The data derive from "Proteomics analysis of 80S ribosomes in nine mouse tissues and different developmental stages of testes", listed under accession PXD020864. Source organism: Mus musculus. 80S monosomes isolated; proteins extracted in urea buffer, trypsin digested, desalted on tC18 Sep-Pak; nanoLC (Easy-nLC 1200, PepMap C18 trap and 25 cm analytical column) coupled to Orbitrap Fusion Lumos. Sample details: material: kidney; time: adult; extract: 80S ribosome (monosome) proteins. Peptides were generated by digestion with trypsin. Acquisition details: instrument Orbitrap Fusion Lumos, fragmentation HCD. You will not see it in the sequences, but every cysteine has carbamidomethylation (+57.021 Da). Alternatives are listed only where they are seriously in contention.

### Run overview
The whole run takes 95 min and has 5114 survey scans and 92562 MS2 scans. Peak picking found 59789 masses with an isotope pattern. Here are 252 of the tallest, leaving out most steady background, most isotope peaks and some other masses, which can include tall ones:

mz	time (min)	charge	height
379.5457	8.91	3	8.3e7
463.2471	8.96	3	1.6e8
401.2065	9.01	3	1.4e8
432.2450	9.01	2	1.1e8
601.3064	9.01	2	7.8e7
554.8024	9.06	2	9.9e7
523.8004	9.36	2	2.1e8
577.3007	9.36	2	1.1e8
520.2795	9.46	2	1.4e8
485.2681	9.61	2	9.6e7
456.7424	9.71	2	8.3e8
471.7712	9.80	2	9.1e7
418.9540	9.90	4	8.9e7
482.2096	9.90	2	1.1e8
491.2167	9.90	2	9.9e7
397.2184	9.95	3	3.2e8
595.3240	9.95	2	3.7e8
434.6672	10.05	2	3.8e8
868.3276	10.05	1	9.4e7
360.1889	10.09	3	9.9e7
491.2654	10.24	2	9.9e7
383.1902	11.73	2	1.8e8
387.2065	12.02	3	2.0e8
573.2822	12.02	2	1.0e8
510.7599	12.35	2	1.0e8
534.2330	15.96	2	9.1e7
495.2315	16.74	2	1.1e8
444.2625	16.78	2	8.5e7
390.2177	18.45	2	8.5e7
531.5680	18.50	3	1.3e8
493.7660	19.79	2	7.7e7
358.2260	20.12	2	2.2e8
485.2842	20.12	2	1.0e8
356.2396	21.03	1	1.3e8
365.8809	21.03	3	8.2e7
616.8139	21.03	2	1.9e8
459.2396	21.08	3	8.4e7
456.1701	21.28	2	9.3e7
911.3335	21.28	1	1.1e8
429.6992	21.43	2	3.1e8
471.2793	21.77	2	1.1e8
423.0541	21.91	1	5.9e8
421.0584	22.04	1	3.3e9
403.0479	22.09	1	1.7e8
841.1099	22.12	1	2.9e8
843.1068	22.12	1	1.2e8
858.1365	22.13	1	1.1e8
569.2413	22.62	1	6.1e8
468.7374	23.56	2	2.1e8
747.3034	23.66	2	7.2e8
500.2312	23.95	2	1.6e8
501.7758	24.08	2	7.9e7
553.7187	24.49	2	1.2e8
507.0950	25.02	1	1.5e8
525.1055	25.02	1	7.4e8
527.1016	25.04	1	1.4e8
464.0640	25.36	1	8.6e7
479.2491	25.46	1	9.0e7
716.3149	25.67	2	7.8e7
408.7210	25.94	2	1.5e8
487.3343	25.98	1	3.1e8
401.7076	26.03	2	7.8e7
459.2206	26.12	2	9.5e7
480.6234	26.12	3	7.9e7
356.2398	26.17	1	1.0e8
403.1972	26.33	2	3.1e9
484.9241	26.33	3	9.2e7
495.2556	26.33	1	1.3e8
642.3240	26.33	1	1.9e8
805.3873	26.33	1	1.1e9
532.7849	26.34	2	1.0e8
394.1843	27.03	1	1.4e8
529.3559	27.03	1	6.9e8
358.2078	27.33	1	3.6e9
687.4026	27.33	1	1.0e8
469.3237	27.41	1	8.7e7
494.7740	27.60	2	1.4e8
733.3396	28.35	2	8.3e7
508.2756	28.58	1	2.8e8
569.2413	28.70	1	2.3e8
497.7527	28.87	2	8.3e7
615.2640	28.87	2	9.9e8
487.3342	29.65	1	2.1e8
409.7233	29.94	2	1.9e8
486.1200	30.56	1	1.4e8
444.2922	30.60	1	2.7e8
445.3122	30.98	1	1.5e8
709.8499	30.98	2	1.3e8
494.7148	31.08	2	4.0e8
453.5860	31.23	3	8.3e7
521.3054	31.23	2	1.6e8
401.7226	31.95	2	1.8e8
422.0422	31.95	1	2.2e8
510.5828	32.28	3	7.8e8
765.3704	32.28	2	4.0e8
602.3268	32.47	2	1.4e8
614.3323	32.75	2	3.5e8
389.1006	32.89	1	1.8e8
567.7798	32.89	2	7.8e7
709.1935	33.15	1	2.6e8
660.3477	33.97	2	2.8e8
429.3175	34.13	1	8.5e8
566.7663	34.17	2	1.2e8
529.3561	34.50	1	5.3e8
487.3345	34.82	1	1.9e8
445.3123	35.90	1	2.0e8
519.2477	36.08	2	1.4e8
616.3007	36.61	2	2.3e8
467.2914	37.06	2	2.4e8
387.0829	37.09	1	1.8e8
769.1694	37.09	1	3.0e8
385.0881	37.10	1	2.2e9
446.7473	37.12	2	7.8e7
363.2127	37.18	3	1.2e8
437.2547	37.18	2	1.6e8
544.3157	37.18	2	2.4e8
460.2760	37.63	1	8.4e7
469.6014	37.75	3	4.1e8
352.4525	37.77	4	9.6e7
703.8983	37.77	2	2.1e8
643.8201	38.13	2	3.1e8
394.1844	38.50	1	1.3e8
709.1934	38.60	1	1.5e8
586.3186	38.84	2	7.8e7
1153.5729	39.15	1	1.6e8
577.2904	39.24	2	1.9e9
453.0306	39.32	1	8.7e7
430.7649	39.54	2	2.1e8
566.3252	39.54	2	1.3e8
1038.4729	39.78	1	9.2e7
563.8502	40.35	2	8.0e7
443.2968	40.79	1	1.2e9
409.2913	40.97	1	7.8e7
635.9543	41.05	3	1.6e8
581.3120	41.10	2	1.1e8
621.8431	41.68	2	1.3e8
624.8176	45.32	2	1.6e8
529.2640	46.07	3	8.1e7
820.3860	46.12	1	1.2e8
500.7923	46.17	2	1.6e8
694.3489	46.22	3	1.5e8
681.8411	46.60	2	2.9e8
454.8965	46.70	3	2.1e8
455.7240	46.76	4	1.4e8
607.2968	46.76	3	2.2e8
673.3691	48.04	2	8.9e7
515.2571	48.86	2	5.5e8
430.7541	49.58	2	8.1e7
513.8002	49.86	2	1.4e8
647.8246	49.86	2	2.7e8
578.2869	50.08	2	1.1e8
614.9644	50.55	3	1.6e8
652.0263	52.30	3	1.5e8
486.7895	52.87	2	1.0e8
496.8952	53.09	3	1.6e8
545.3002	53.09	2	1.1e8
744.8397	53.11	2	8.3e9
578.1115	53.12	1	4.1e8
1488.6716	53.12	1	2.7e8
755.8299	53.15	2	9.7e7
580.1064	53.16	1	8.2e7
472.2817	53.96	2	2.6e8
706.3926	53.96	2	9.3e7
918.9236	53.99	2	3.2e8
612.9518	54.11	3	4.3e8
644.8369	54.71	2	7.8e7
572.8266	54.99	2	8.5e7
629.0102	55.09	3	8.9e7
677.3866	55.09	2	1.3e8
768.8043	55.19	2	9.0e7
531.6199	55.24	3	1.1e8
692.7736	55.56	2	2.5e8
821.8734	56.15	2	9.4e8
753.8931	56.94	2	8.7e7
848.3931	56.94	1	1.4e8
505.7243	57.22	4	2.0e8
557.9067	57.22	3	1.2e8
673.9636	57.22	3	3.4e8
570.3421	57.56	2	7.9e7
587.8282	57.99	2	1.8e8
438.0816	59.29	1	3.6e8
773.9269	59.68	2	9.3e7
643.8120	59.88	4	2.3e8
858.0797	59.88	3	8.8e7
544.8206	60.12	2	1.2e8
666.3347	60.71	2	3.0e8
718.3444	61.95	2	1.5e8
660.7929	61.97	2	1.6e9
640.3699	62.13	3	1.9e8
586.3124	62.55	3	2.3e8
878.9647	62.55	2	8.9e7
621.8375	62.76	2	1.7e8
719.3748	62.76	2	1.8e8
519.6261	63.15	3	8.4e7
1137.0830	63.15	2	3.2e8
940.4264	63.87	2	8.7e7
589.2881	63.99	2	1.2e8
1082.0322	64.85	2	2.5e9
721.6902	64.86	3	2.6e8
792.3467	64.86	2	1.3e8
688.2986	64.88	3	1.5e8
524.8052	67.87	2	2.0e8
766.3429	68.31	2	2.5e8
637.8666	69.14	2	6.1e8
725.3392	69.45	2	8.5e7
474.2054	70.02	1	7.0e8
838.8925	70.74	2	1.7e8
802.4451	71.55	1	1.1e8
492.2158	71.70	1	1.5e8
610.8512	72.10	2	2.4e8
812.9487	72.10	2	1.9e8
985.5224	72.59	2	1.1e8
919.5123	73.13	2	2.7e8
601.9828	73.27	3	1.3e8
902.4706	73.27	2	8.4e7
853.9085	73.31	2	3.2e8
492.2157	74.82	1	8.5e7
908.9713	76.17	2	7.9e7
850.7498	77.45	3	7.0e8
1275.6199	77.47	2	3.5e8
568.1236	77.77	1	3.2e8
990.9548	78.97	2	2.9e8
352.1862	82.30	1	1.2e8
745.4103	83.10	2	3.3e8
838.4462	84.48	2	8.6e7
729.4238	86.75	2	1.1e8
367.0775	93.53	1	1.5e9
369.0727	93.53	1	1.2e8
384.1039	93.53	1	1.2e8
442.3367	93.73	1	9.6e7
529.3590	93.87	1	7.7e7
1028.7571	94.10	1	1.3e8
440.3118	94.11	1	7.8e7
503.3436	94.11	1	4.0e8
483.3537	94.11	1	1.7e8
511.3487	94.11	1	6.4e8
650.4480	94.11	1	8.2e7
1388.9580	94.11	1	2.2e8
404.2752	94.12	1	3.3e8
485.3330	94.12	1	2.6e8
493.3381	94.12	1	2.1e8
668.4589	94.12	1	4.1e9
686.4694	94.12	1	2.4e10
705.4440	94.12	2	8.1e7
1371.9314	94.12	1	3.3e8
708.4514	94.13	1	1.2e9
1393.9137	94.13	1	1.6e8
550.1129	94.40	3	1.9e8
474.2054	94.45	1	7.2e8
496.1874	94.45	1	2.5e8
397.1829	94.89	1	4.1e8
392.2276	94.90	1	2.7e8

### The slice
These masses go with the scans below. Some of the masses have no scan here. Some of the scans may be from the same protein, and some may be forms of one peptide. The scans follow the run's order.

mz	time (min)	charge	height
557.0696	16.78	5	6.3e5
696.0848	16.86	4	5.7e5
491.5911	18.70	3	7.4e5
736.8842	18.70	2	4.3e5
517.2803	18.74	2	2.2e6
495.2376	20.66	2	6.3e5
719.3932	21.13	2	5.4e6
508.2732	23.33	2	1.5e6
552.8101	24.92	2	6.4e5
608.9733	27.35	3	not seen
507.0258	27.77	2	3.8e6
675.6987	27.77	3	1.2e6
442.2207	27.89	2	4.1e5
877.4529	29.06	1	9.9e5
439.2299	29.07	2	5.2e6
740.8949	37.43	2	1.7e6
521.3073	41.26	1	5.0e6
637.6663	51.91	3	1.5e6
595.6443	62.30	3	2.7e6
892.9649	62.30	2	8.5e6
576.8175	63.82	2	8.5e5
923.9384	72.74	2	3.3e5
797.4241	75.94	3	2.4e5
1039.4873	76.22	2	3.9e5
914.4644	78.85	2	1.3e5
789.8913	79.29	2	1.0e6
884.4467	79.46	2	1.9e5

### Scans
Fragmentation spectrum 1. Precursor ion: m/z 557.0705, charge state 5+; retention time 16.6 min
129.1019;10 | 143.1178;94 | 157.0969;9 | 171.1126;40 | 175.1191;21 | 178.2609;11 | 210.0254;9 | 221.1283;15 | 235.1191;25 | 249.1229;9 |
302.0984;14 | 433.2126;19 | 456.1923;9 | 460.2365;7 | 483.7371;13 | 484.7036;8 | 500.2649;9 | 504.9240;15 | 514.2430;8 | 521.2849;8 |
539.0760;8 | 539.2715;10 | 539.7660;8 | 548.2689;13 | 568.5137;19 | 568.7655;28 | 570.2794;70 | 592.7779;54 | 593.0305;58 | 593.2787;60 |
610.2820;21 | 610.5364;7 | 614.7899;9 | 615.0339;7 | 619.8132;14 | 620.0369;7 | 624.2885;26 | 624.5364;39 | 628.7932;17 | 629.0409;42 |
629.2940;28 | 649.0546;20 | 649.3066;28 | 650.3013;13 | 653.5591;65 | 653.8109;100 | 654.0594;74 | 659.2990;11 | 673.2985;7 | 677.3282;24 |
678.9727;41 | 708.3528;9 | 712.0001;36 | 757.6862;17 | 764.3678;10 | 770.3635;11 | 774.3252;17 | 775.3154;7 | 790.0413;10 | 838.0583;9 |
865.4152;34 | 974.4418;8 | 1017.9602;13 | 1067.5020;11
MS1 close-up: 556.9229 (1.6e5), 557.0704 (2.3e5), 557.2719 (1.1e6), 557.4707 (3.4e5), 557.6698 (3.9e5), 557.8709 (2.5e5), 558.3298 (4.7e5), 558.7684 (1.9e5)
Labelled peaks:
y1 +R	175.1191
y5	659.2990
y6 +D	774.3252
y7^2 +H	456.1923
y8^2 +G	484.7036
y17^2	974.4418
y18^2 +S	1017.9602
y18^3	678.9727
y19^2 +V	1067.5020
y19^3	712.0001
y20^3 +H	757.6862
y21^3 +P	790.0413
y23^3 +GS	838.0583
b2 +AV	171.1126
b21^3	708.3528
a2	143.1178
Possible peptides: {"AVVGSPHVSTASAVREQHGHDESMHR": "90%"}

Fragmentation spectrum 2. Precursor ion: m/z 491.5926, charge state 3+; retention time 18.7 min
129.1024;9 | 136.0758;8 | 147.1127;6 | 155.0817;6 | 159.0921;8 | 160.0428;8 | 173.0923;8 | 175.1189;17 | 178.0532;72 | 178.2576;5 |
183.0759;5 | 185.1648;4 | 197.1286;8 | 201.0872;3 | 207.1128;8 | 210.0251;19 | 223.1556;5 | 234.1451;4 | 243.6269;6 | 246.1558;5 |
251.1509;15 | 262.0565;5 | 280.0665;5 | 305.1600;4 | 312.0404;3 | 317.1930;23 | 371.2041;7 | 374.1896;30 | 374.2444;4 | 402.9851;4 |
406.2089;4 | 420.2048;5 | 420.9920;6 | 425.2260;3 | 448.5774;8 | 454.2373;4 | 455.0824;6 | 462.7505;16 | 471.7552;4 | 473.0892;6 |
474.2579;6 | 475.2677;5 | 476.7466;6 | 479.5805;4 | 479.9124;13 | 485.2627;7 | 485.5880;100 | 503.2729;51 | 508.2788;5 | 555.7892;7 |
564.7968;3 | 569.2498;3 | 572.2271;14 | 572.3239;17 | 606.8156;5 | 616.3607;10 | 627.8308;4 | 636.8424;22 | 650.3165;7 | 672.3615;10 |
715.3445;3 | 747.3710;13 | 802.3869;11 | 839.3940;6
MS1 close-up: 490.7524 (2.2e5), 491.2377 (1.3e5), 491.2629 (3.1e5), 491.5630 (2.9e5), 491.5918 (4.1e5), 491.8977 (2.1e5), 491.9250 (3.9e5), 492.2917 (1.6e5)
Labelled peaks:
y1 +R	175.1189
y2 +A	246.1558
y3 +A	317.1930
y4 +W	503.2729
y5 +L	616.3607
y8^2 +RNE	508.2788
y9^2 +K	572.3239
y10^2 +E	636.8424
y11^2 +A	672.3615
y11^3	448.5774
b2 +EA	201.0872
y4-H2O	485.2627
y4-NH3^2	243.6269
b2-H2O	183.0759
b7-H2O	839.3940
b7-H2O^2	420.2048
b8-H2O^2	476.7466
a2	173.0923
prec-H2O^3	485.5880
imm. W	159.0921
Possible peptides: {"EAEKRNELWAAR": "99%"}

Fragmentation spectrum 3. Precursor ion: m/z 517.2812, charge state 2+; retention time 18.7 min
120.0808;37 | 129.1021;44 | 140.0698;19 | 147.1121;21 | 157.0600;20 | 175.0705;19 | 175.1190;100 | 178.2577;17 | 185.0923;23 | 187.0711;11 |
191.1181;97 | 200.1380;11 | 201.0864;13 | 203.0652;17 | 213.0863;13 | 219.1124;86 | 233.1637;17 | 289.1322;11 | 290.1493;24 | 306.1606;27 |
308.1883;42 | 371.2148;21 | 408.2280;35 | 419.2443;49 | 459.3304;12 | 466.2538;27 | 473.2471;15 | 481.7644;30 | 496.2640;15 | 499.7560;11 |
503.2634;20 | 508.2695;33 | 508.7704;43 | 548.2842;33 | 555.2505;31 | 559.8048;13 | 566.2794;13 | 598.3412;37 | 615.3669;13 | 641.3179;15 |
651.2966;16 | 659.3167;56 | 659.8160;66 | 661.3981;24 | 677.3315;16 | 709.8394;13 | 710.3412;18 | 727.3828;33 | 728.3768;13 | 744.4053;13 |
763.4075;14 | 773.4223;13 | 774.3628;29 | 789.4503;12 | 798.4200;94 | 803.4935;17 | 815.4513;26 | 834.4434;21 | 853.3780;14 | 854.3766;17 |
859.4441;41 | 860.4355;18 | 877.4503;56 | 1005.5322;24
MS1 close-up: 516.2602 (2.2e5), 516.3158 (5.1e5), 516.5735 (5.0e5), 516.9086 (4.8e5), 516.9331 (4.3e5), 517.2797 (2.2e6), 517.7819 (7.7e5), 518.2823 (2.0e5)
Labelled peaks:
y1 +R	175.1190
y5	615.3669
y5^2	308.1883
y6 +E	744.4053
y7 +A	815.4513
y7^2	408.2280
y8^2 +F	481.7644
b2 +AF	219.1124
b3 +A	290.1493
b8	859.4441
y3-NH3	371.2148
y5-NH3	598.3412
y6-NH3	727.3828
y7-NH3	798.4200
y8-NH3^2	473.2471
a2	191.1181
prec-H2O^2	508.2695
prec-NH3^2	508.7704
int. AE	201.0864
imm. F	120.0808
Possible peptides: {"AFAENLGRR": "95%"}

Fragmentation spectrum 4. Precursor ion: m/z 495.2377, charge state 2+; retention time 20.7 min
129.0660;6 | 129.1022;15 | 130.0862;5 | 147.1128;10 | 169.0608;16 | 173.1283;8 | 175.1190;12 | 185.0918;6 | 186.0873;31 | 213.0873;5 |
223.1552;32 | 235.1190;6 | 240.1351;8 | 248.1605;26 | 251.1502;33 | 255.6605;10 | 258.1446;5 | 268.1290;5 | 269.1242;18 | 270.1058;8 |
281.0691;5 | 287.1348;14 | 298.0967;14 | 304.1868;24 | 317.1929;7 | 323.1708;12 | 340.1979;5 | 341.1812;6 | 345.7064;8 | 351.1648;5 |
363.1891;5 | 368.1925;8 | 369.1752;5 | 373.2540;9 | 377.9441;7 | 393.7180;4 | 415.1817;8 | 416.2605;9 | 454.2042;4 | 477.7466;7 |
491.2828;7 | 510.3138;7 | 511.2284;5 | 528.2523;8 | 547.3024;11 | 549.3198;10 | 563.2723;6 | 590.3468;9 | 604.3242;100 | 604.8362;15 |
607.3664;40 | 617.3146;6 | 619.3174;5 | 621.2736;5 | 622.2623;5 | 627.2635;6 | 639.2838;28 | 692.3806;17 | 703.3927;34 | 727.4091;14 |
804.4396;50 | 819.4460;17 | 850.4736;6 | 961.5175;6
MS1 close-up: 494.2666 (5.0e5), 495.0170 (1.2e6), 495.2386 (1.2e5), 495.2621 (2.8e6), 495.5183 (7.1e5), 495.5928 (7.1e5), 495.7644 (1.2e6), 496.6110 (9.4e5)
Labelled peaks:
y1 +K	147.1128
y6	692.3806
b2 +CH	298.0967
y1-H2O	129.1022
y1-NH3	130.0862
a2	270.1058
Possible peptides: {"CHPGFIMK": "75%"}
Further peaks fit a co-eluting peptide: HLPSTEPDPHVVR, 3+, precursor 495.26. Ions: y1 175.1190, b2 251.1502, y3 373.2540, y4 510.3138, y5 607.3664, y7 819.4460

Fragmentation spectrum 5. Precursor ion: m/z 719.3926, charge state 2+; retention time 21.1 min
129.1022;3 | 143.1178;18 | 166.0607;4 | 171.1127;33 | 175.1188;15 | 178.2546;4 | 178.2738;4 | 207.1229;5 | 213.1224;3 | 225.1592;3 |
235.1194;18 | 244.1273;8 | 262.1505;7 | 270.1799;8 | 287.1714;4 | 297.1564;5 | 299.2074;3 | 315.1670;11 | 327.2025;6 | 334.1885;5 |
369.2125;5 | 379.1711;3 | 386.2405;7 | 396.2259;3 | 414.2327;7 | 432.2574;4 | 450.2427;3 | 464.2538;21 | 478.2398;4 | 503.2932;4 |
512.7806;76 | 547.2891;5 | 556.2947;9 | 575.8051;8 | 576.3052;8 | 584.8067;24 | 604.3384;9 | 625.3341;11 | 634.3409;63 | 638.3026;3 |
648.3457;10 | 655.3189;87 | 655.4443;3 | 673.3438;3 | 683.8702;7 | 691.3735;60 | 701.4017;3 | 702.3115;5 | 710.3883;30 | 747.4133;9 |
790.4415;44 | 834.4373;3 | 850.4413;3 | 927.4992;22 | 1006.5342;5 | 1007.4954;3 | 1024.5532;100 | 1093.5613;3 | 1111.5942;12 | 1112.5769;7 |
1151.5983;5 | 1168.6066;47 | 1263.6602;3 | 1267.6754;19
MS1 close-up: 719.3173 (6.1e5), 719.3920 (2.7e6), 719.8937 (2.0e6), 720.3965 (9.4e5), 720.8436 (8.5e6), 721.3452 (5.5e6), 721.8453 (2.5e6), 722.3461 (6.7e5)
Labelled peaks:
y1 +R	175.1188
y4 +SAV	432.2574
y5 +A	503.2932
y6 +T	604.3384
y7 +S	691.3735
y8 +V	790.4415
y9 +H	927.4992
y9^2	464.2538
y10 +P	1024.5532
y10^2	512.7806
y11 +S	1111.5942
y11^2	556.2947
y12 +G	1168.6066
y12^2	584.8067
y13 +V	1267.6754
y13^2	634.3409
y14^2 +V	683.8702
b2 +AV	171.1127
b3 +V	270.1799
b4 +G	327.2025
b5 +S	414.2327
b7 +PH	648.3457
b8 +V	747.4133
b11 +STA	1006.5342
b12 +S	1093.5613
b12^2	547.2891
b14 +AV	1263.6602
y12-H2O^2	575.8051
y13-H2O^2	625.3341
b5-H2O	396.2259
a2	143.1178
a4	299.2074
a5	386.2405
prec-H2O^2	710.3883
int. PH-CO	207.1229
int. PH	235.1194
int. VGS	244.1273
int. PHV	334.1885
int. GSPH	379.1711
y12-H2O^2 iso1	576.3052
Possible peptides: {"AVVGSPHVSTASAVR": "99%"}

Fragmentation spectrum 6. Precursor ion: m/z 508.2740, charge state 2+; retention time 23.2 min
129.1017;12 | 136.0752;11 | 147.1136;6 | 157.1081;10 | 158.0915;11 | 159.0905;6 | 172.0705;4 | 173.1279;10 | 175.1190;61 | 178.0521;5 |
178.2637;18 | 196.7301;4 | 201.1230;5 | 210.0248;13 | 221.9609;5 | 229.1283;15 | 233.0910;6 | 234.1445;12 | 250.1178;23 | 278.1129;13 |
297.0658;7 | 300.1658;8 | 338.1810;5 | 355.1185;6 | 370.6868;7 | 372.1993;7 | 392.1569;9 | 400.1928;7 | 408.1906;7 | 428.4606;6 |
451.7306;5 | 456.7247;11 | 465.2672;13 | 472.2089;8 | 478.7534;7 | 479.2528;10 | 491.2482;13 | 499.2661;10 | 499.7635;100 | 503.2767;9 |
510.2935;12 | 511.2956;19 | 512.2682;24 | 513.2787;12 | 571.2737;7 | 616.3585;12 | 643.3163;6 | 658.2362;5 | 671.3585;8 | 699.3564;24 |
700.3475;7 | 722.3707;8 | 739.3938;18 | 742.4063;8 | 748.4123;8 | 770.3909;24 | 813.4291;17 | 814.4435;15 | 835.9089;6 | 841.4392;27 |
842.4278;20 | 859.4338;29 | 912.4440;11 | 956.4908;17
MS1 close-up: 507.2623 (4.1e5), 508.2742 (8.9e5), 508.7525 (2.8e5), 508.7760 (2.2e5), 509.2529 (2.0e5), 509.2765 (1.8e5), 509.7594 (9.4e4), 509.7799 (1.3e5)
Compared with scan 2, the neutral mass is about 457.22 Da lighter. The peaks in common include scan 2's y1, y4 and y5.
Labelled peaks:
y1 +R	175.1190
y4 +WAA	503.2767
y5 +L	616.3585
y7 +NE	859.4338
b3 +RNE	400.1928
b4 +L	513.2787
b5 +W	699.3564
b6 +A	770.3909
b7 +A	841.4392
y1-H2O	157.1081
y1-NH3	158.0915
y2-NH3	229.1283
y3-NH3	300.1658
y7-NH3	842.4278
a3	372.1993
a5	671.3585
prec-H2O^2	499.2661
prec-NH3^2	499.7635
imm. W	159.0905
Possible peptides: {"RNELWAAR": "99%"}

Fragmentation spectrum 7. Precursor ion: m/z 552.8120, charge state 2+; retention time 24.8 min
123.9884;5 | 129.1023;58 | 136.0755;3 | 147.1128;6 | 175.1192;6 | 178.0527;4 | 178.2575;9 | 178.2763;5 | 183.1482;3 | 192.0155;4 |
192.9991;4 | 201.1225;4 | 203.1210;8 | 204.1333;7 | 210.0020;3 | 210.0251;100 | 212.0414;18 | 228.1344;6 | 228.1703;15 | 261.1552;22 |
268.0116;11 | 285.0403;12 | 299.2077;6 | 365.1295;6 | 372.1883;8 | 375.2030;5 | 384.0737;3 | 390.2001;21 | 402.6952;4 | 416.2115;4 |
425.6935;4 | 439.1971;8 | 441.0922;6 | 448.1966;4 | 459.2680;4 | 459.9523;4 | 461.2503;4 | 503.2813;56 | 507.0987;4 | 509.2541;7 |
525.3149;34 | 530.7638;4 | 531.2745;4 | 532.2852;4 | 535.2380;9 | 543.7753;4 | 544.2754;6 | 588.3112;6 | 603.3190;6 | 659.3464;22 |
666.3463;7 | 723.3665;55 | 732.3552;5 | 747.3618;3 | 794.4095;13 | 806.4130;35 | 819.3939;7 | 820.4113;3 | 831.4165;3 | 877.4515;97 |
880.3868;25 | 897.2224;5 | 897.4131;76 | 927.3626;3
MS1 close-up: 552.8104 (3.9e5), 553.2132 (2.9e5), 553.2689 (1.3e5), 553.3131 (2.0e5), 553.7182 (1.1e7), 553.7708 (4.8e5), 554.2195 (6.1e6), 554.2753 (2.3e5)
Labelled peaks:
y1 +R	175.1192
y4 +NLG	459.2680
y5 +E	588.3112
y6 +A	659.3464
y7 +F	806.4130
y8 +A	877.4515
y9^2 +K	503.2813
b2 +VK	228.1703
b3 +A	299.2077
b7-NH3^2	372.1883
Possible peptides: {"VKAFAENLGR": "99%"}
Further peaks fit a co-eluting peptide: DGLSEAAAQSR, 2+, precursor 552.77. Ions: y4 461.2503, y5 532.2852, y6 603.3190, y8 819.3939

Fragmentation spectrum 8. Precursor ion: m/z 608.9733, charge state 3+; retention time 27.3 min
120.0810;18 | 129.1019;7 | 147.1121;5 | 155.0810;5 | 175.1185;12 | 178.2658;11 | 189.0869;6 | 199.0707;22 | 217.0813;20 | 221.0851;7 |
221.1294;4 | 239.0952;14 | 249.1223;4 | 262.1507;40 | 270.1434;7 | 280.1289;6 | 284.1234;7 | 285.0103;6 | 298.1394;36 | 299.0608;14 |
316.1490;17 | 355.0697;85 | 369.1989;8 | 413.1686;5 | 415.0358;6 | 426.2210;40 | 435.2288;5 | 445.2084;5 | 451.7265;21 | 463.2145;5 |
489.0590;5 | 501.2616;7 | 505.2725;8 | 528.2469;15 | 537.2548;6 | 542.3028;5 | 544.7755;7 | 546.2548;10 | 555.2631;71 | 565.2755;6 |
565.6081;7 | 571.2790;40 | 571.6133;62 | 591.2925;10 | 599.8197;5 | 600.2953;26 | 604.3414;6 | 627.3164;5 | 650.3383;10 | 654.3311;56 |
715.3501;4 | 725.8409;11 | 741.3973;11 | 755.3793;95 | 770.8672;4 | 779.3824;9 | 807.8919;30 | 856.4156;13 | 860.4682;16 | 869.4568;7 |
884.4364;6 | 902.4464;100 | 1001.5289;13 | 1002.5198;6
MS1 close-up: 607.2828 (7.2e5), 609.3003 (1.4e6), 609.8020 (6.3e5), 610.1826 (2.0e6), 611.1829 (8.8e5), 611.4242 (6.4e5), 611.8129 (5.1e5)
Labelled peaks:
y1 +R	175.1185
y2 +S	262.1507
y4 +KD	505.2725
y5 +V	604.3414
y6 +H	741.3973
y7 +Q	869.4568
y7^2	435.2288
y9^2 +TI	542.3028
y10^2 +D	599.8197
y11^2 +T	650.3383
y13^2 +EE	779.3824
y14^2 +G	807.8919
y15^2 +P	856.4156
y15^3	571.2790
y7-H2O^2	426.2210
y10-NH3^2	591.2925
y13-NH3^2	770.8672
y15^3 iso1	571.6133
Possible peptides: {"IPGEETDTIQHVKDSR": "99%"}
Further peaks fit a co-eluting peptide: ESVFTVEGGHR, 2+, precursor 609.30. Ions: b2 217.0813, b3 316.1490, y3 369.1989, y5 555.2631, y6 654.3311, y7 755.3793, y8 902.4464

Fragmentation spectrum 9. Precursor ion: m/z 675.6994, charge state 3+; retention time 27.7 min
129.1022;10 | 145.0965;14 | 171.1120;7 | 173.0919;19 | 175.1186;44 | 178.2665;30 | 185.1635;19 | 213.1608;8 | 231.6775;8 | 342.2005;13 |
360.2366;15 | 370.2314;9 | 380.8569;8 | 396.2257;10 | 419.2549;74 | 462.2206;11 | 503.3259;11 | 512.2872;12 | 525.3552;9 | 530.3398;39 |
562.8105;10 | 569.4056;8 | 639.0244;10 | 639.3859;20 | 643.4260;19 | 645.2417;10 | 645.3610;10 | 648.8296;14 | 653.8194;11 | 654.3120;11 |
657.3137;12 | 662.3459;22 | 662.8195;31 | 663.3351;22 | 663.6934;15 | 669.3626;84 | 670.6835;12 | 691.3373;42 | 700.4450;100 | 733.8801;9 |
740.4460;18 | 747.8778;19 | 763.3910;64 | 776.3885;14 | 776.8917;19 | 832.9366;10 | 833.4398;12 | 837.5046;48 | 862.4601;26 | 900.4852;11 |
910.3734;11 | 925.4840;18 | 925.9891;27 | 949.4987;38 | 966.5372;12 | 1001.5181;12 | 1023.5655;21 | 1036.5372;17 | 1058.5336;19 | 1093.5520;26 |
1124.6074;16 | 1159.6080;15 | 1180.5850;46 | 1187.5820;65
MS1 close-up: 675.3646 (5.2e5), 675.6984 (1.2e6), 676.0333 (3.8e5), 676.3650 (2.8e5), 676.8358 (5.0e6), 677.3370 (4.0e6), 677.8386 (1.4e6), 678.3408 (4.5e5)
Labelled peaks:
y1 +R	175.1186
y3 +GK	360.2366
y5 +GL	530.3398
y6 +I	643.4260
y7 +G	700.4450
y8 +H	837.5046
y8^2	419.2549
y9 +E	966.5372
y10 +G	1023.5655
y10^2	512.2872
y11 +T	1124.6074
y11^2	562.8105
b5	525.3552
b7 +GG	639.3859
b8 +T	740.4460
b9 +C	900.4852
b10 +T	1001.5181
b11 +G	1058.5336
b12 +E	1187.5820
b13^2 +H	662.8195
b14^2 +G	691.3373
b15^2 +I	747.8778
b16^2 +G	776.3885
b17^2 +L	832.9366
b19^2 +GK	925.4840
y17-H2O^2	833.4398
y19-NH3^2	925.9891
b13-H2O^2	653.8194
b13-NH3^2	654.3120
prec-H2O^3	669.3626
int. LG	171.1120
b16^2 iso1	776.8917
Possible peptides: {"RALALGGTCTGEHGIGLGKR at M+1": "99%"}

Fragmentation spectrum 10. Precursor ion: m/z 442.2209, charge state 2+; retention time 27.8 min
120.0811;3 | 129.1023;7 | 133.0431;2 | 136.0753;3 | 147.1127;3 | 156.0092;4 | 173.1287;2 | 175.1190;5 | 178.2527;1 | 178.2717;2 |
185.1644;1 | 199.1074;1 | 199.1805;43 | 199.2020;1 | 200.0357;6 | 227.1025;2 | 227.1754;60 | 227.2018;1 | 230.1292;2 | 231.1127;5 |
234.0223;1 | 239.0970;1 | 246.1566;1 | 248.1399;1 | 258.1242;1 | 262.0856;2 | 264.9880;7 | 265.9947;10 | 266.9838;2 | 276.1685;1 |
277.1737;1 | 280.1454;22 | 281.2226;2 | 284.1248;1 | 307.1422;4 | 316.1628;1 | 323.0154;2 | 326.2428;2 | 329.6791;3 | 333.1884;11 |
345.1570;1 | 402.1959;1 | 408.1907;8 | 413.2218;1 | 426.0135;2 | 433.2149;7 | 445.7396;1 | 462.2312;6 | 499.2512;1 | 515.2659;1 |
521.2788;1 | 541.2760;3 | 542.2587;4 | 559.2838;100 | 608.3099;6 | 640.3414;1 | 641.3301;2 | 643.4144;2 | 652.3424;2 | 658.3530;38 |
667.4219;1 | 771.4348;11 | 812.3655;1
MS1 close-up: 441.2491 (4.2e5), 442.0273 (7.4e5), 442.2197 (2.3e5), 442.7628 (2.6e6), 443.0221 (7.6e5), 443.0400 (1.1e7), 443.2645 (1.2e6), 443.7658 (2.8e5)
Labelled peaks:
y1 +K	147.1127
y2 +C	307.1422
y3 +T	408.1907
y4 +I	521.2788
y5 +S	608.3099
y1-H2O	129.1023
b2-H2O	258.1242
b3-H2O	345.1570
b5-H2O	559.2838
a2	248.1399
prec-H2O^2	433.2149
imm. F	120.0811
imm. C(cam)	133.0431
Possible peptides: {"QFSITCK": "99%"}

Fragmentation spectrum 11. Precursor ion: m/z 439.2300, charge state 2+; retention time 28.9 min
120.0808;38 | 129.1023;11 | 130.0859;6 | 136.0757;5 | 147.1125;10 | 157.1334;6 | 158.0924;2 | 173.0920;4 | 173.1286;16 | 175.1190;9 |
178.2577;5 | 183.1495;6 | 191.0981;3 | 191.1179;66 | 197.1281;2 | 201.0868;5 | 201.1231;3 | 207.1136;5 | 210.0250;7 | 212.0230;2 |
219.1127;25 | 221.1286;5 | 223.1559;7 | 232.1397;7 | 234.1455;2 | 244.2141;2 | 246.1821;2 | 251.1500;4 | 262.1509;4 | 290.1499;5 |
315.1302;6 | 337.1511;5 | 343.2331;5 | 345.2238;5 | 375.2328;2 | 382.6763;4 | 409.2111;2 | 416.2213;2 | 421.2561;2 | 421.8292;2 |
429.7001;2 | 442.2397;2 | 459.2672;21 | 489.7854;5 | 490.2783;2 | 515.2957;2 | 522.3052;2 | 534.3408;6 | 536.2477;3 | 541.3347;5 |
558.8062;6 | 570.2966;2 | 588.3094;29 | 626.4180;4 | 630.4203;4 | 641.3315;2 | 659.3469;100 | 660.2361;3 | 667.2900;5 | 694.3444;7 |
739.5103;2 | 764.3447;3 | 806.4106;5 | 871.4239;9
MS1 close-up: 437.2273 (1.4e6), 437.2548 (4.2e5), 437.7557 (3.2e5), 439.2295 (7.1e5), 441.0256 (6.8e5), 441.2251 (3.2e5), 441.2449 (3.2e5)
Compared with scan 3, the neutral mass is about 156.10 Da lighter. The peaks in common include scan 3's b2, b3 and y1. Shifted by that mass: that scan's y5 to 459.2672 (y4 here), y6 to 588.3094 (y5 here), y7 to 659.3469 (y6 here).
Labelled peaks:
y1 +R	175.1190
y2 +G	232.1397
y3 +L	345.2238
y4 +N	459.2672
y5 +E	588.3094
y6 +A	659.3469
y7 +F	806.4106
b2 +AF	219.1127
b3 +A	290.1499
y1-NH3	158.0924
y4-NH3	442.2397
y5-H2O	570.2966
y6-H2O	641.3315
a2	191.1179
int. AE-CO	173.0920
int. AE	201.0868
int. AEN	315.1302
imm. F	120.0808
Possible peptides: {"AFAENLGR": "99%"}

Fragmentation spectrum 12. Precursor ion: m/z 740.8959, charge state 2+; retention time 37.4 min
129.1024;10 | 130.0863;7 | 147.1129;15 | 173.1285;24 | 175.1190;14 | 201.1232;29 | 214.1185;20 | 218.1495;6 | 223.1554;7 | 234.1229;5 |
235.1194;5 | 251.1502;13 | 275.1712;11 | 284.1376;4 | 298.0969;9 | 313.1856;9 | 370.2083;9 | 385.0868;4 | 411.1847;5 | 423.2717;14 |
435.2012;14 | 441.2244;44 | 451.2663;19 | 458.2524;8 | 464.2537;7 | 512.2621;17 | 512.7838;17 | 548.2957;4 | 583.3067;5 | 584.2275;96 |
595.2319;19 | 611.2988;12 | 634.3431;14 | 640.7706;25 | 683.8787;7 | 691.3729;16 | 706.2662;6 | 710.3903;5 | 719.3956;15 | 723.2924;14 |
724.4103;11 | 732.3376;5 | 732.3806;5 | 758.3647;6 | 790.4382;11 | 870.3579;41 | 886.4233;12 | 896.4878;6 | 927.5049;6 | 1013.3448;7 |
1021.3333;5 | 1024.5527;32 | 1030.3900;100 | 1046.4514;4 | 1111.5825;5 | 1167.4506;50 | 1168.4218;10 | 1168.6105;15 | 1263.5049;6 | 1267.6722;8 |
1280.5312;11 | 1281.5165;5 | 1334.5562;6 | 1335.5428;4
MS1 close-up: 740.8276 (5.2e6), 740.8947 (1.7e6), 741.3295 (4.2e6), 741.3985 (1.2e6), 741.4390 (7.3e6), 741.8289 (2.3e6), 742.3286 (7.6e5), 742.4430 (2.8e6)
Compared with scan 5, this peptide measures about 43.01 Da heavier. The peaks in common include that scan's y9^2, y10, y10^2, y11, y12, y13, y13^2 and y14^2. Moved by the same mass: that scan's b2 to 214.1185, b3 to 313.1856, b4 to 370.2083.
Labelled peaks:
y1 +R	175.1190
y7	691.3729
y8 +V	790.4382
y9 +H	927.5049
y9^2	464.2537
y10 +P	1024.5527
y10^2	512.7838
y11 +S	1111.5825
y12 +G	1168.6105
y13 +V	1267.6722
y13^2	634.3431
y14^2 +V	683.8787
b2 +(carb)-AV	214.1185
b3 +V	313.1856
b4 +G	370.2083
prec-NH3^2	732.3806
Possible peptides: {"(carb)-AVVGSPHVSTASAVR": "80%"}

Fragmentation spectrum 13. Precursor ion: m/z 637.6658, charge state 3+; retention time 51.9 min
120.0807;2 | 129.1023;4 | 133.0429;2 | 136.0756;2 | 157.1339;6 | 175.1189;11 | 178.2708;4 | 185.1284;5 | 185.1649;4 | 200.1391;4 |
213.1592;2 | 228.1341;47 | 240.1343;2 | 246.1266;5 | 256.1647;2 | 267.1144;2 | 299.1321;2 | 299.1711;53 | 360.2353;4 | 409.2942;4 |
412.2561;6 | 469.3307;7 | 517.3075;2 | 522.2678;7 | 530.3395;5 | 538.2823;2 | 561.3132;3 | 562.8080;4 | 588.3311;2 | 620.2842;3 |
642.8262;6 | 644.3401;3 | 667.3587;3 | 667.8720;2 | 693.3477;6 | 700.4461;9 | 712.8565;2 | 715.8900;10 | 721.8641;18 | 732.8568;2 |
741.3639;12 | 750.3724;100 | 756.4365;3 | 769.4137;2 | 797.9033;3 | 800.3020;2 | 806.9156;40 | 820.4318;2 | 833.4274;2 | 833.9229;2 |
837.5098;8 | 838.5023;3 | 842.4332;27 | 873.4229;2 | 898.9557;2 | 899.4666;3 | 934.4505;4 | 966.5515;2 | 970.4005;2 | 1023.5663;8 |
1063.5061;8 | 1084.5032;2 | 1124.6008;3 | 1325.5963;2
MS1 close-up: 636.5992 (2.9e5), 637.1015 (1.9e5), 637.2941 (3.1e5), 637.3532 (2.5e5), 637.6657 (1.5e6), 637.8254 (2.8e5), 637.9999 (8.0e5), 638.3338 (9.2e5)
Labelled peaks:
y1 +R	175.1189
y3 +GK	360.2353
y5 +GL	530.3395
y7 +GI	700.4461
y8 +H	837.5098
y9 +E	966.5515
y10 +G	1023.5663
y11^2 +T	562.8080
y12^2 +C	642.8262
y13^2 +T	693.3477
y14^2 +G	721.8641
y15^2 +G	750.3724
y16^2 +L	806.9156
y16^3	538.2823
y17^2 +A	842.4332
b2 +(carb)-AL	228.1341
b3 +A	299.1711
b4 +L	412.2561
y14-H2O^2	712.8565
y15-H2O^2	741.3639
y16-H2O^2	797.9033
y17-H2O^2	833.4274
y17-NH3^2	833.9229
a2	200.1391
int. LA-CO	157.1339
int. LA	185.1284
imm. C(cam)	133.0429
Possible peptides: {"(carb)-ALALGGTCTGEHGIGLGKR": "85%"}

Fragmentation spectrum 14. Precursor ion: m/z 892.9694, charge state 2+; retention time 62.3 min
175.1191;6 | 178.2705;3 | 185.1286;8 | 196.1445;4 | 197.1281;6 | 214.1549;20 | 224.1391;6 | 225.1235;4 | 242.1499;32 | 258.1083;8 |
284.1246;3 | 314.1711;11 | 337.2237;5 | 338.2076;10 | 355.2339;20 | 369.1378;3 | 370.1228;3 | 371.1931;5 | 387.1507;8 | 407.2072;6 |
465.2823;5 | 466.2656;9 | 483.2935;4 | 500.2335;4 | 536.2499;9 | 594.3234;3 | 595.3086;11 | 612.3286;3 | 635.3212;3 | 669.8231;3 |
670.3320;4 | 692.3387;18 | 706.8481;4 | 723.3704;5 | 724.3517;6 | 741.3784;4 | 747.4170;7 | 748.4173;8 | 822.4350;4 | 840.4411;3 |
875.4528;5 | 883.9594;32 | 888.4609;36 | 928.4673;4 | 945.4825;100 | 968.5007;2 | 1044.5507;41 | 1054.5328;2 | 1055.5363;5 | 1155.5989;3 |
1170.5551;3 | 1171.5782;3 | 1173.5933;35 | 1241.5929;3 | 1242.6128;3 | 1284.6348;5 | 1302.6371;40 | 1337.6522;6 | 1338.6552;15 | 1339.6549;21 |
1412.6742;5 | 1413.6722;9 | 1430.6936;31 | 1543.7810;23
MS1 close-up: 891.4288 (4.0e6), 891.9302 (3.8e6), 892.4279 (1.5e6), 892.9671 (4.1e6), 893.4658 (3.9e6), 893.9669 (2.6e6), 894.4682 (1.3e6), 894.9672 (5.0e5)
Labelled peaks:
y1 +R	175.1191
y3 +TM	407.2072
y4 +E	536.2499
y5 +V	635.3212
y6 +G	692.3387
y8 +PV	888.4609
y9 +G	945.4825
y10 +V	1044.5507
y11 +E	1173.5933
y12 +E	1302.6371
y13 +Q	1430.6936
y14 +L	1543.7810
b2 +QL	242.1499
b3 +L	355.2339
b4 +Q	483.2935
b6 +EE	741.3784
b7 +V	840.4411
y12-H2O	1284.6348
y13-H2O	1412.6742
y13-NH3	1413.6722
y13-H2O^2	706.8481
b2-H2O	224.1391
b2-NH3	225.1235
b3-H2O	337.2237
b3-NH3	338.2076
b4-H2O	465.2823
b4-NH3	466.2656
b5-H2O	594.3234
b5-NH3	595.3086
b6-H2O	723.3704
b6-NH3	724.3517
b7-H2O	822.4350
a2	214.1549
prec-H2O^2	883.9594
int. PV	197.1281
int. QE	258.1083
int. QEE-H2O	369.1378
int. LQE	371.1931
int. QEE	387.1507
int. LQEE	500.2335
Possible peptides: {"QLLQEEVGPVGVETMR": "90%"}
Further peaks fit a co-eluting peptide: LAEMPADSGYPAYLGAR, 2+, precursor 891.43. Ions: b2 185.1286, b3 314.1711, y7 747.4170, y10 1054.5328, y13 1337.6522

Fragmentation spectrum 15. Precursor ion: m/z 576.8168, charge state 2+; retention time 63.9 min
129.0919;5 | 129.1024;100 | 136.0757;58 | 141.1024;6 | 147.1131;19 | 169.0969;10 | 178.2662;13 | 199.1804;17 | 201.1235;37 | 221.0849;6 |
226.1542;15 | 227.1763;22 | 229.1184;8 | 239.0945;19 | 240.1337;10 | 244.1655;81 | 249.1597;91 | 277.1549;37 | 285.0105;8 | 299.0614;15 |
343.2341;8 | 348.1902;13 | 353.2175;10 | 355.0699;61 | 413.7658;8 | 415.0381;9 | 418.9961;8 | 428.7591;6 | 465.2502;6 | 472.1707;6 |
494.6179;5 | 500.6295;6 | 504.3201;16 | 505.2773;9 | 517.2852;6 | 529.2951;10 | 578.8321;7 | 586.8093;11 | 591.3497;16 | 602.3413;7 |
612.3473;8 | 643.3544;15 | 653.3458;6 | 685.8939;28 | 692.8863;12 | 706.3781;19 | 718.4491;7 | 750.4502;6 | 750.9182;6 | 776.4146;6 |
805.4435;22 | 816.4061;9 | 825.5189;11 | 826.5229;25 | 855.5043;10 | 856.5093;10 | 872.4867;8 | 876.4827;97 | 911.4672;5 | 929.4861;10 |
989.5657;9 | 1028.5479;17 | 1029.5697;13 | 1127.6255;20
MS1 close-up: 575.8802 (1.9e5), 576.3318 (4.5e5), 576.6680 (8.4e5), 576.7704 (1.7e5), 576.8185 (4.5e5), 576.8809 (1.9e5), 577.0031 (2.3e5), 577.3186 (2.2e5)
Labelled peaks:
y1 +K	147.1131
y4 +PFL	504.3201
y5 +S	591.3497
y6 +D	706.3781
y7 +V	805.4435
y8 +A	876.4827
y9 +L	989.5657
b2 +YL	277.1549
b3 +A	348.1902
y1-H2O	129.1024
a2	249.1597
imm. Y	136.0757
Possible peptides: {"YLAVDSPFLK": "99%"}

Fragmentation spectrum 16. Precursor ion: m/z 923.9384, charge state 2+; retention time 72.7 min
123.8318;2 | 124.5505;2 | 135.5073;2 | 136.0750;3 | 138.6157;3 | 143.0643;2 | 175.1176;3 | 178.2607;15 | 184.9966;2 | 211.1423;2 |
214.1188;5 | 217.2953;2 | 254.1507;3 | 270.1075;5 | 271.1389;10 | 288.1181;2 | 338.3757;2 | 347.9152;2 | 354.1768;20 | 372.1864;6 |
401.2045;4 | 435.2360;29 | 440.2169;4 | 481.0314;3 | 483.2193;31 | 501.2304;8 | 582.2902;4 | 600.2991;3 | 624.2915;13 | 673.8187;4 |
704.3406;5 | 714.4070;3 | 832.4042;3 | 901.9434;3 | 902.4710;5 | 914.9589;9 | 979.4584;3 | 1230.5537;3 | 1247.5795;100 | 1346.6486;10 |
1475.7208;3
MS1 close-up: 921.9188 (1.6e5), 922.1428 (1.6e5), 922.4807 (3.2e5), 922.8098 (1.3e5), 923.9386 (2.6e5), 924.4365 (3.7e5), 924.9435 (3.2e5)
Labelled peaks:
y1 +R	175.1176
y3 +PY	435.2360
y6 +GPD	704.3406
y7 +Q	832.4042
y8 +F	979.4584
y11 +PGN	1247.5795
y11^2	624.2915
y12 +V	1346.6486
y12^2	673.8187
y13 +E	1475.7208
b2 +(carb)-GL	214.1188
b3 +G	271.1389
b4 +T	372.1864
b5 +E	501.2304
b6 +V	600.2991
y11-NH3	1230.5537
b4-H2O	354.1768
b5-H2O	483.2193
b6-H2O	582.2902
int. VPG	254.1507
int. GPD	270.1075
int. GTE	288.1181
int. LGTE	401.2045
imm. Y	136.0750
Possible peptides: {"(carb)-GLGTEVPGNFQGPDPYR": "80%"}

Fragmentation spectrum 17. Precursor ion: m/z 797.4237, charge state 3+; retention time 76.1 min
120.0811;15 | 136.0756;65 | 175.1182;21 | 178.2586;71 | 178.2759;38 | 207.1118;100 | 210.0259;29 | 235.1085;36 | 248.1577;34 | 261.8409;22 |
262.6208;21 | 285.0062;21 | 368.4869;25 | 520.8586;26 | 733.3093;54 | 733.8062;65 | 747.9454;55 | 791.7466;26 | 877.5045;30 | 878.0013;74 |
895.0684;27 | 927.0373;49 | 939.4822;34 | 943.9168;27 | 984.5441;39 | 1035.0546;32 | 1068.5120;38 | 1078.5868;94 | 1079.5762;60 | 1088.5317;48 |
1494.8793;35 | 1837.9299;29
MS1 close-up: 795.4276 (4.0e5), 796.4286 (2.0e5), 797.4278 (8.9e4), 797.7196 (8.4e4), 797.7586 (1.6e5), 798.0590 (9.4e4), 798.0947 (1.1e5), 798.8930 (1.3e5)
Labelled peaks:
y2 +TK	248.1577
y13	1494.8793
y13^2	747.9454
y15^2 +CV	877.5045
y16^2 +V	927.0373
y17^2 +D	984.5441
y18^2 +T	1035.0546
y19^2 +S	1078.5868
b2 +AY	235.1085
a2	207.1118
prec-NH3^3	791.7466
imm. Y	136.0756
Possible peptides: {"AYSTDVCVPISRLPEILVETK": "90%"}

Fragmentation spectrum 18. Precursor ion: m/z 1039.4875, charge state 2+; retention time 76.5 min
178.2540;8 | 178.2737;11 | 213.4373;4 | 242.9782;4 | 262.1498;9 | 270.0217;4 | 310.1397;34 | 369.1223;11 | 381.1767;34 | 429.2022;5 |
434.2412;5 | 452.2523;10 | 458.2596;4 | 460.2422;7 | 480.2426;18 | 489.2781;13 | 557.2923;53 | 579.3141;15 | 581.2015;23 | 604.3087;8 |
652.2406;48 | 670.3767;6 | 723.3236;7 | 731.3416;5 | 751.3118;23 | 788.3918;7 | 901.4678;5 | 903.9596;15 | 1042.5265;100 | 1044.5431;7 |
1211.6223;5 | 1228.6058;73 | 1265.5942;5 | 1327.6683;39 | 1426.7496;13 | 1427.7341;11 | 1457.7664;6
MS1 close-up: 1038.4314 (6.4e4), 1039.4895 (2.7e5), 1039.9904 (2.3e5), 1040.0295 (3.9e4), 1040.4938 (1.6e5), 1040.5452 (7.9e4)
Labelled peaks:
y2 +SR	262.1498
y4 +QV	489.2781
y5 +D	604.3087
y9	1042.5265
y10 +W	1228.6058
y11 +V	1327.6683
y12 +V	1426.7496
y16^2	903.9596
b3 +CQ(-nh3)P	369.1223
b5 +PD	581.2015
b6 +A	652.2406
b7 +V	751.3118
int. PPD	310.1397
int. PPDA	381.1767
int. PPDAV	480.2426
int. PPDAVV	579.3141
Possible peptides: {"CQ(-nh3)PPDAVVWPQNVDQVSR": "90%"}

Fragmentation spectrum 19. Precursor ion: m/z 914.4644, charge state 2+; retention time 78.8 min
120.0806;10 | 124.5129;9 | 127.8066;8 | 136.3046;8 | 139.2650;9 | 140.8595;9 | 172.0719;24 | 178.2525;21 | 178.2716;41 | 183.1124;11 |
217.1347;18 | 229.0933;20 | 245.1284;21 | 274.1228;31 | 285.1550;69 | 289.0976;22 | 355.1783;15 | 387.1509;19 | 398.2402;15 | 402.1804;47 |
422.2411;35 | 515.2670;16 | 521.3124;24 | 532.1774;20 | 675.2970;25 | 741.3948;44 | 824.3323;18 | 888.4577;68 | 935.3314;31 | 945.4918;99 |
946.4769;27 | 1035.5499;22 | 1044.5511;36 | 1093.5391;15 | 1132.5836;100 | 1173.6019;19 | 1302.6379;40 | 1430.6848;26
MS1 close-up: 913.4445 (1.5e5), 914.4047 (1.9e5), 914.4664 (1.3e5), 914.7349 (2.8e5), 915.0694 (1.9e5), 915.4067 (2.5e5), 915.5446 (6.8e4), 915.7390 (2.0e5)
Against scan 14, the neutral mass is about 42.99 Da heavier. The peaks in common include scan 14's y8, y9, y10, y11, y12 and y13.
Labelled peaks:
y8	888.4577
y9 +G	945.4918
y10 +V	1044.5511
y11 +E	1173.6019
y12 +E	1302.6379
y13 +Q	1430.6848
b1 +(carb)-Q	172.0719
b2 +L	285.1550
b3 +L	398.2402
int. QEE	387.1509
Possible peptides: {"(carb)-QLLQEEVGPVGVETMR": "90%"}

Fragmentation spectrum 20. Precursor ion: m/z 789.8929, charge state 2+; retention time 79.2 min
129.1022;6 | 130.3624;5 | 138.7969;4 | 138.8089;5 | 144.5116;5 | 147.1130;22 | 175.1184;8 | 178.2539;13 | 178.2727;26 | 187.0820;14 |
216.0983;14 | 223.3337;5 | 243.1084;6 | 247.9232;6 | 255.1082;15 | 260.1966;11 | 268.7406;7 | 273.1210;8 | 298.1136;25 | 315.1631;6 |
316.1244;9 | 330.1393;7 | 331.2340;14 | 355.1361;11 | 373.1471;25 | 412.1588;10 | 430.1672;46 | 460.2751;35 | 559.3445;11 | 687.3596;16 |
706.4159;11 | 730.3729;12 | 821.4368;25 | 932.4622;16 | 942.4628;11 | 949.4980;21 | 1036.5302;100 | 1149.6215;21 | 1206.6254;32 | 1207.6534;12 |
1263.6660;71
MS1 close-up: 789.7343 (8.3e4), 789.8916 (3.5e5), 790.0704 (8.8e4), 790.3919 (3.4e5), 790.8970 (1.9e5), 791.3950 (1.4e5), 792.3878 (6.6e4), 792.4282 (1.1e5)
Labelled peaks:
y1 +K	147.1130
y2 +L	260.1966
y3 +A	331.2340
y4 +E	460.2751
y5 +V	559.3445
y6 +F	706.4159
y7 +D	821.4368
y8 +Q	949.4980
y9 +S	1036.5302
y10 +L	1149.6215
y11 +G	1206.6254
y12 +G	1263.6660
b3 +(carb)-GSQ	316.1244
b4 +G	373.1471
b5 +G	430.1672
y1-H2O	129.1022
y8-NH3	932.4622
y13-H2O^2	687.3596
b3-H2O	298.1136
b4-H2O	355.1361
b5-H2O	412.1588
int. SQ	216.0983
int. QGG	243.1084
int. SQG-H2O	255.1082
int. SQG	273.1210
int. SQGG	330.1393
Possible peptides: {"(carb)-GSQGGLSQDFVEALK": "85%"}

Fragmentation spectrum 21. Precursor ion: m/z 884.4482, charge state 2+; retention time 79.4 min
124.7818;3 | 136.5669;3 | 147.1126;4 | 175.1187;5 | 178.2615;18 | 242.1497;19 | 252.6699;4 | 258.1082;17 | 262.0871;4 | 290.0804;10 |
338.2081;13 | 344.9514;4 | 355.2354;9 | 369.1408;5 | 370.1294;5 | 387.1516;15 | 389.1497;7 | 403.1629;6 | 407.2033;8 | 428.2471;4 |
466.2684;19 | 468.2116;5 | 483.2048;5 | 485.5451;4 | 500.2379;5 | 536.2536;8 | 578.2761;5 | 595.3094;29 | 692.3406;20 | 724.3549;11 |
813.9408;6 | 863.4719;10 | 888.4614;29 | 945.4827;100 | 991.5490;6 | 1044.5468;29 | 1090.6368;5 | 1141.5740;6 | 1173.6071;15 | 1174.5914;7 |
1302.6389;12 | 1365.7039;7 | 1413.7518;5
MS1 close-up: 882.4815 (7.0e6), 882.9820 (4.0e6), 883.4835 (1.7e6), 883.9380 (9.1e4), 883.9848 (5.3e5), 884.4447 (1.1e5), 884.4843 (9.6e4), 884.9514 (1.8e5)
Compared with scan 14, the neutral mass is about 17.04 Da lighter. Shared peaks include that scan's y3, y4, y6, y8, y9, y10, y11 and y12.
Labelled peaks:
y1 +R	175.1187
y3 +TM	407.2033
y4 +E	536.2536
y6 +GV	692.3406
y8 +PV	888.4614
y9 +G	945.4827
y10 +V	1044.5468
y11 +E	1173.6071
y12 +E	1302.6389
b3 +(pyro)-QLL	338.2081
b4 +Q	466.2684
b5 +E	595.3094
b6 +E	724.3549
b5-NH3	578.2761
int. LQ	242.1497
int. QE	258.1082
int. LLQ	355.2354
int. QEE-H2O	369.1408
int. QEE	387.1516
int. LQEE	500.2379
Possible peptides: {"(pyro)-QLLQEEVGPVGVETMR": "99%"}

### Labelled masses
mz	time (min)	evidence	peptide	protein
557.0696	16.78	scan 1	AVVGSPHVSTASAVREQHGHDESMHR	Ldhd
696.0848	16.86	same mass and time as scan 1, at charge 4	AVVGSPHVSTASAVREQHGHDESMHR	Ldhd
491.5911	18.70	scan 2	EAEKRNELWAAR	Ldhd
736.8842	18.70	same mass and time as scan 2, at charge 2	EAEKRNELWAAR	Ldhd
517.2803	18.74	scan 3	AFAENLGRR	Ldhd
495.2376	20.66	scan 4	CHPGFIMK (uncertain)	Cr1l, if the peptide is right
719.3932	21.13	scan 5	AVVGSPHVSTASAVR	Ldhd
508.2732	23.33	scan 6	RNELWAAR	Ldhd
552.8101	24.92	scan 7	VKAFAENLGR	Ldhd
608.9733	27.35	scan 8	IPGEETDTIQHVKDSR	Cpt1a
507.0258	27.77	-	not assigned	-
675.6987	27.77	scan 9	RALALGGTCTGEHGIGLGKR at M+1	Ldhd
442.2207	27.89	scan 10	QFSITCK	Cr1l
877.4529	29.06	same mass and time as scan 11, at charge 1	AFAENLGR	Ldhd
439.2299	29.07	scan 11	AFAENLGR	Ldhd
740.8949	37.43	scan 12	(carb)-AVVGSPHVSTASAVR (uncertain)	Ldhd, if the peptide is right
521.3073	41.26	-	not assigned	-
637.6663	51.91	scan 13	(carb)-ALALGGTCTGEHGIGLGKR	Ldhd
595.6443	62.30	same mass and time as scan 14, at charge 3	QLLQEEVGPVGVETMR	Ldhd
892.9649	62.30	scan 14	QLLQEEVGPVGVETMR	Ldhd
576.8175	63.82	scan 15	YLAVDSPFLK	Cpt1a
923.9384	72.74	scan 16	(carb)-GLGTEVPGNFQGPDPYR (uncertain)	Tmem205, if the peptide is right
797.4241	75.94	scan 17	AYSTDVCVPISRLPEILVETK	Ldhd
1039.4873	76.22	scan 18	CQ(-nh3)PPDAVVWPQNVDQVSR	Ldhd
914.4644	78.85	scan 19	(carb)-QLLQEEVGPVGVETMR	Ldhd
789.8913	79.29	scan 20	(carb)-GSQGGLSQDFVEALK	Ldhd
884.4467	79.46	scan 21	(pyro)-QLLQEEVGPVGVETMR	Ldhd

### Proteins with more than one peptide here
- Scans 1, 2, 3, 5, 6, 7, 9, 11, 13, 14, 17, 18, 19, 20 and 21: 13 peptides of Probable D-lactate dehydrogenase, mitochondrial (Ldhd, Q7TNG8). These scans cover residues 22-80, 336-347, 363-383 and 421-466 of its 484 residues. Scan 12 may belong here too.
- Scans 8 and 15: 2 peptides of Carnitine O-palmitoyltransferase 1, liver isoform (Cpt1a, P97742). These scans cover residues 317-332 and 666-675 of its 773 residues.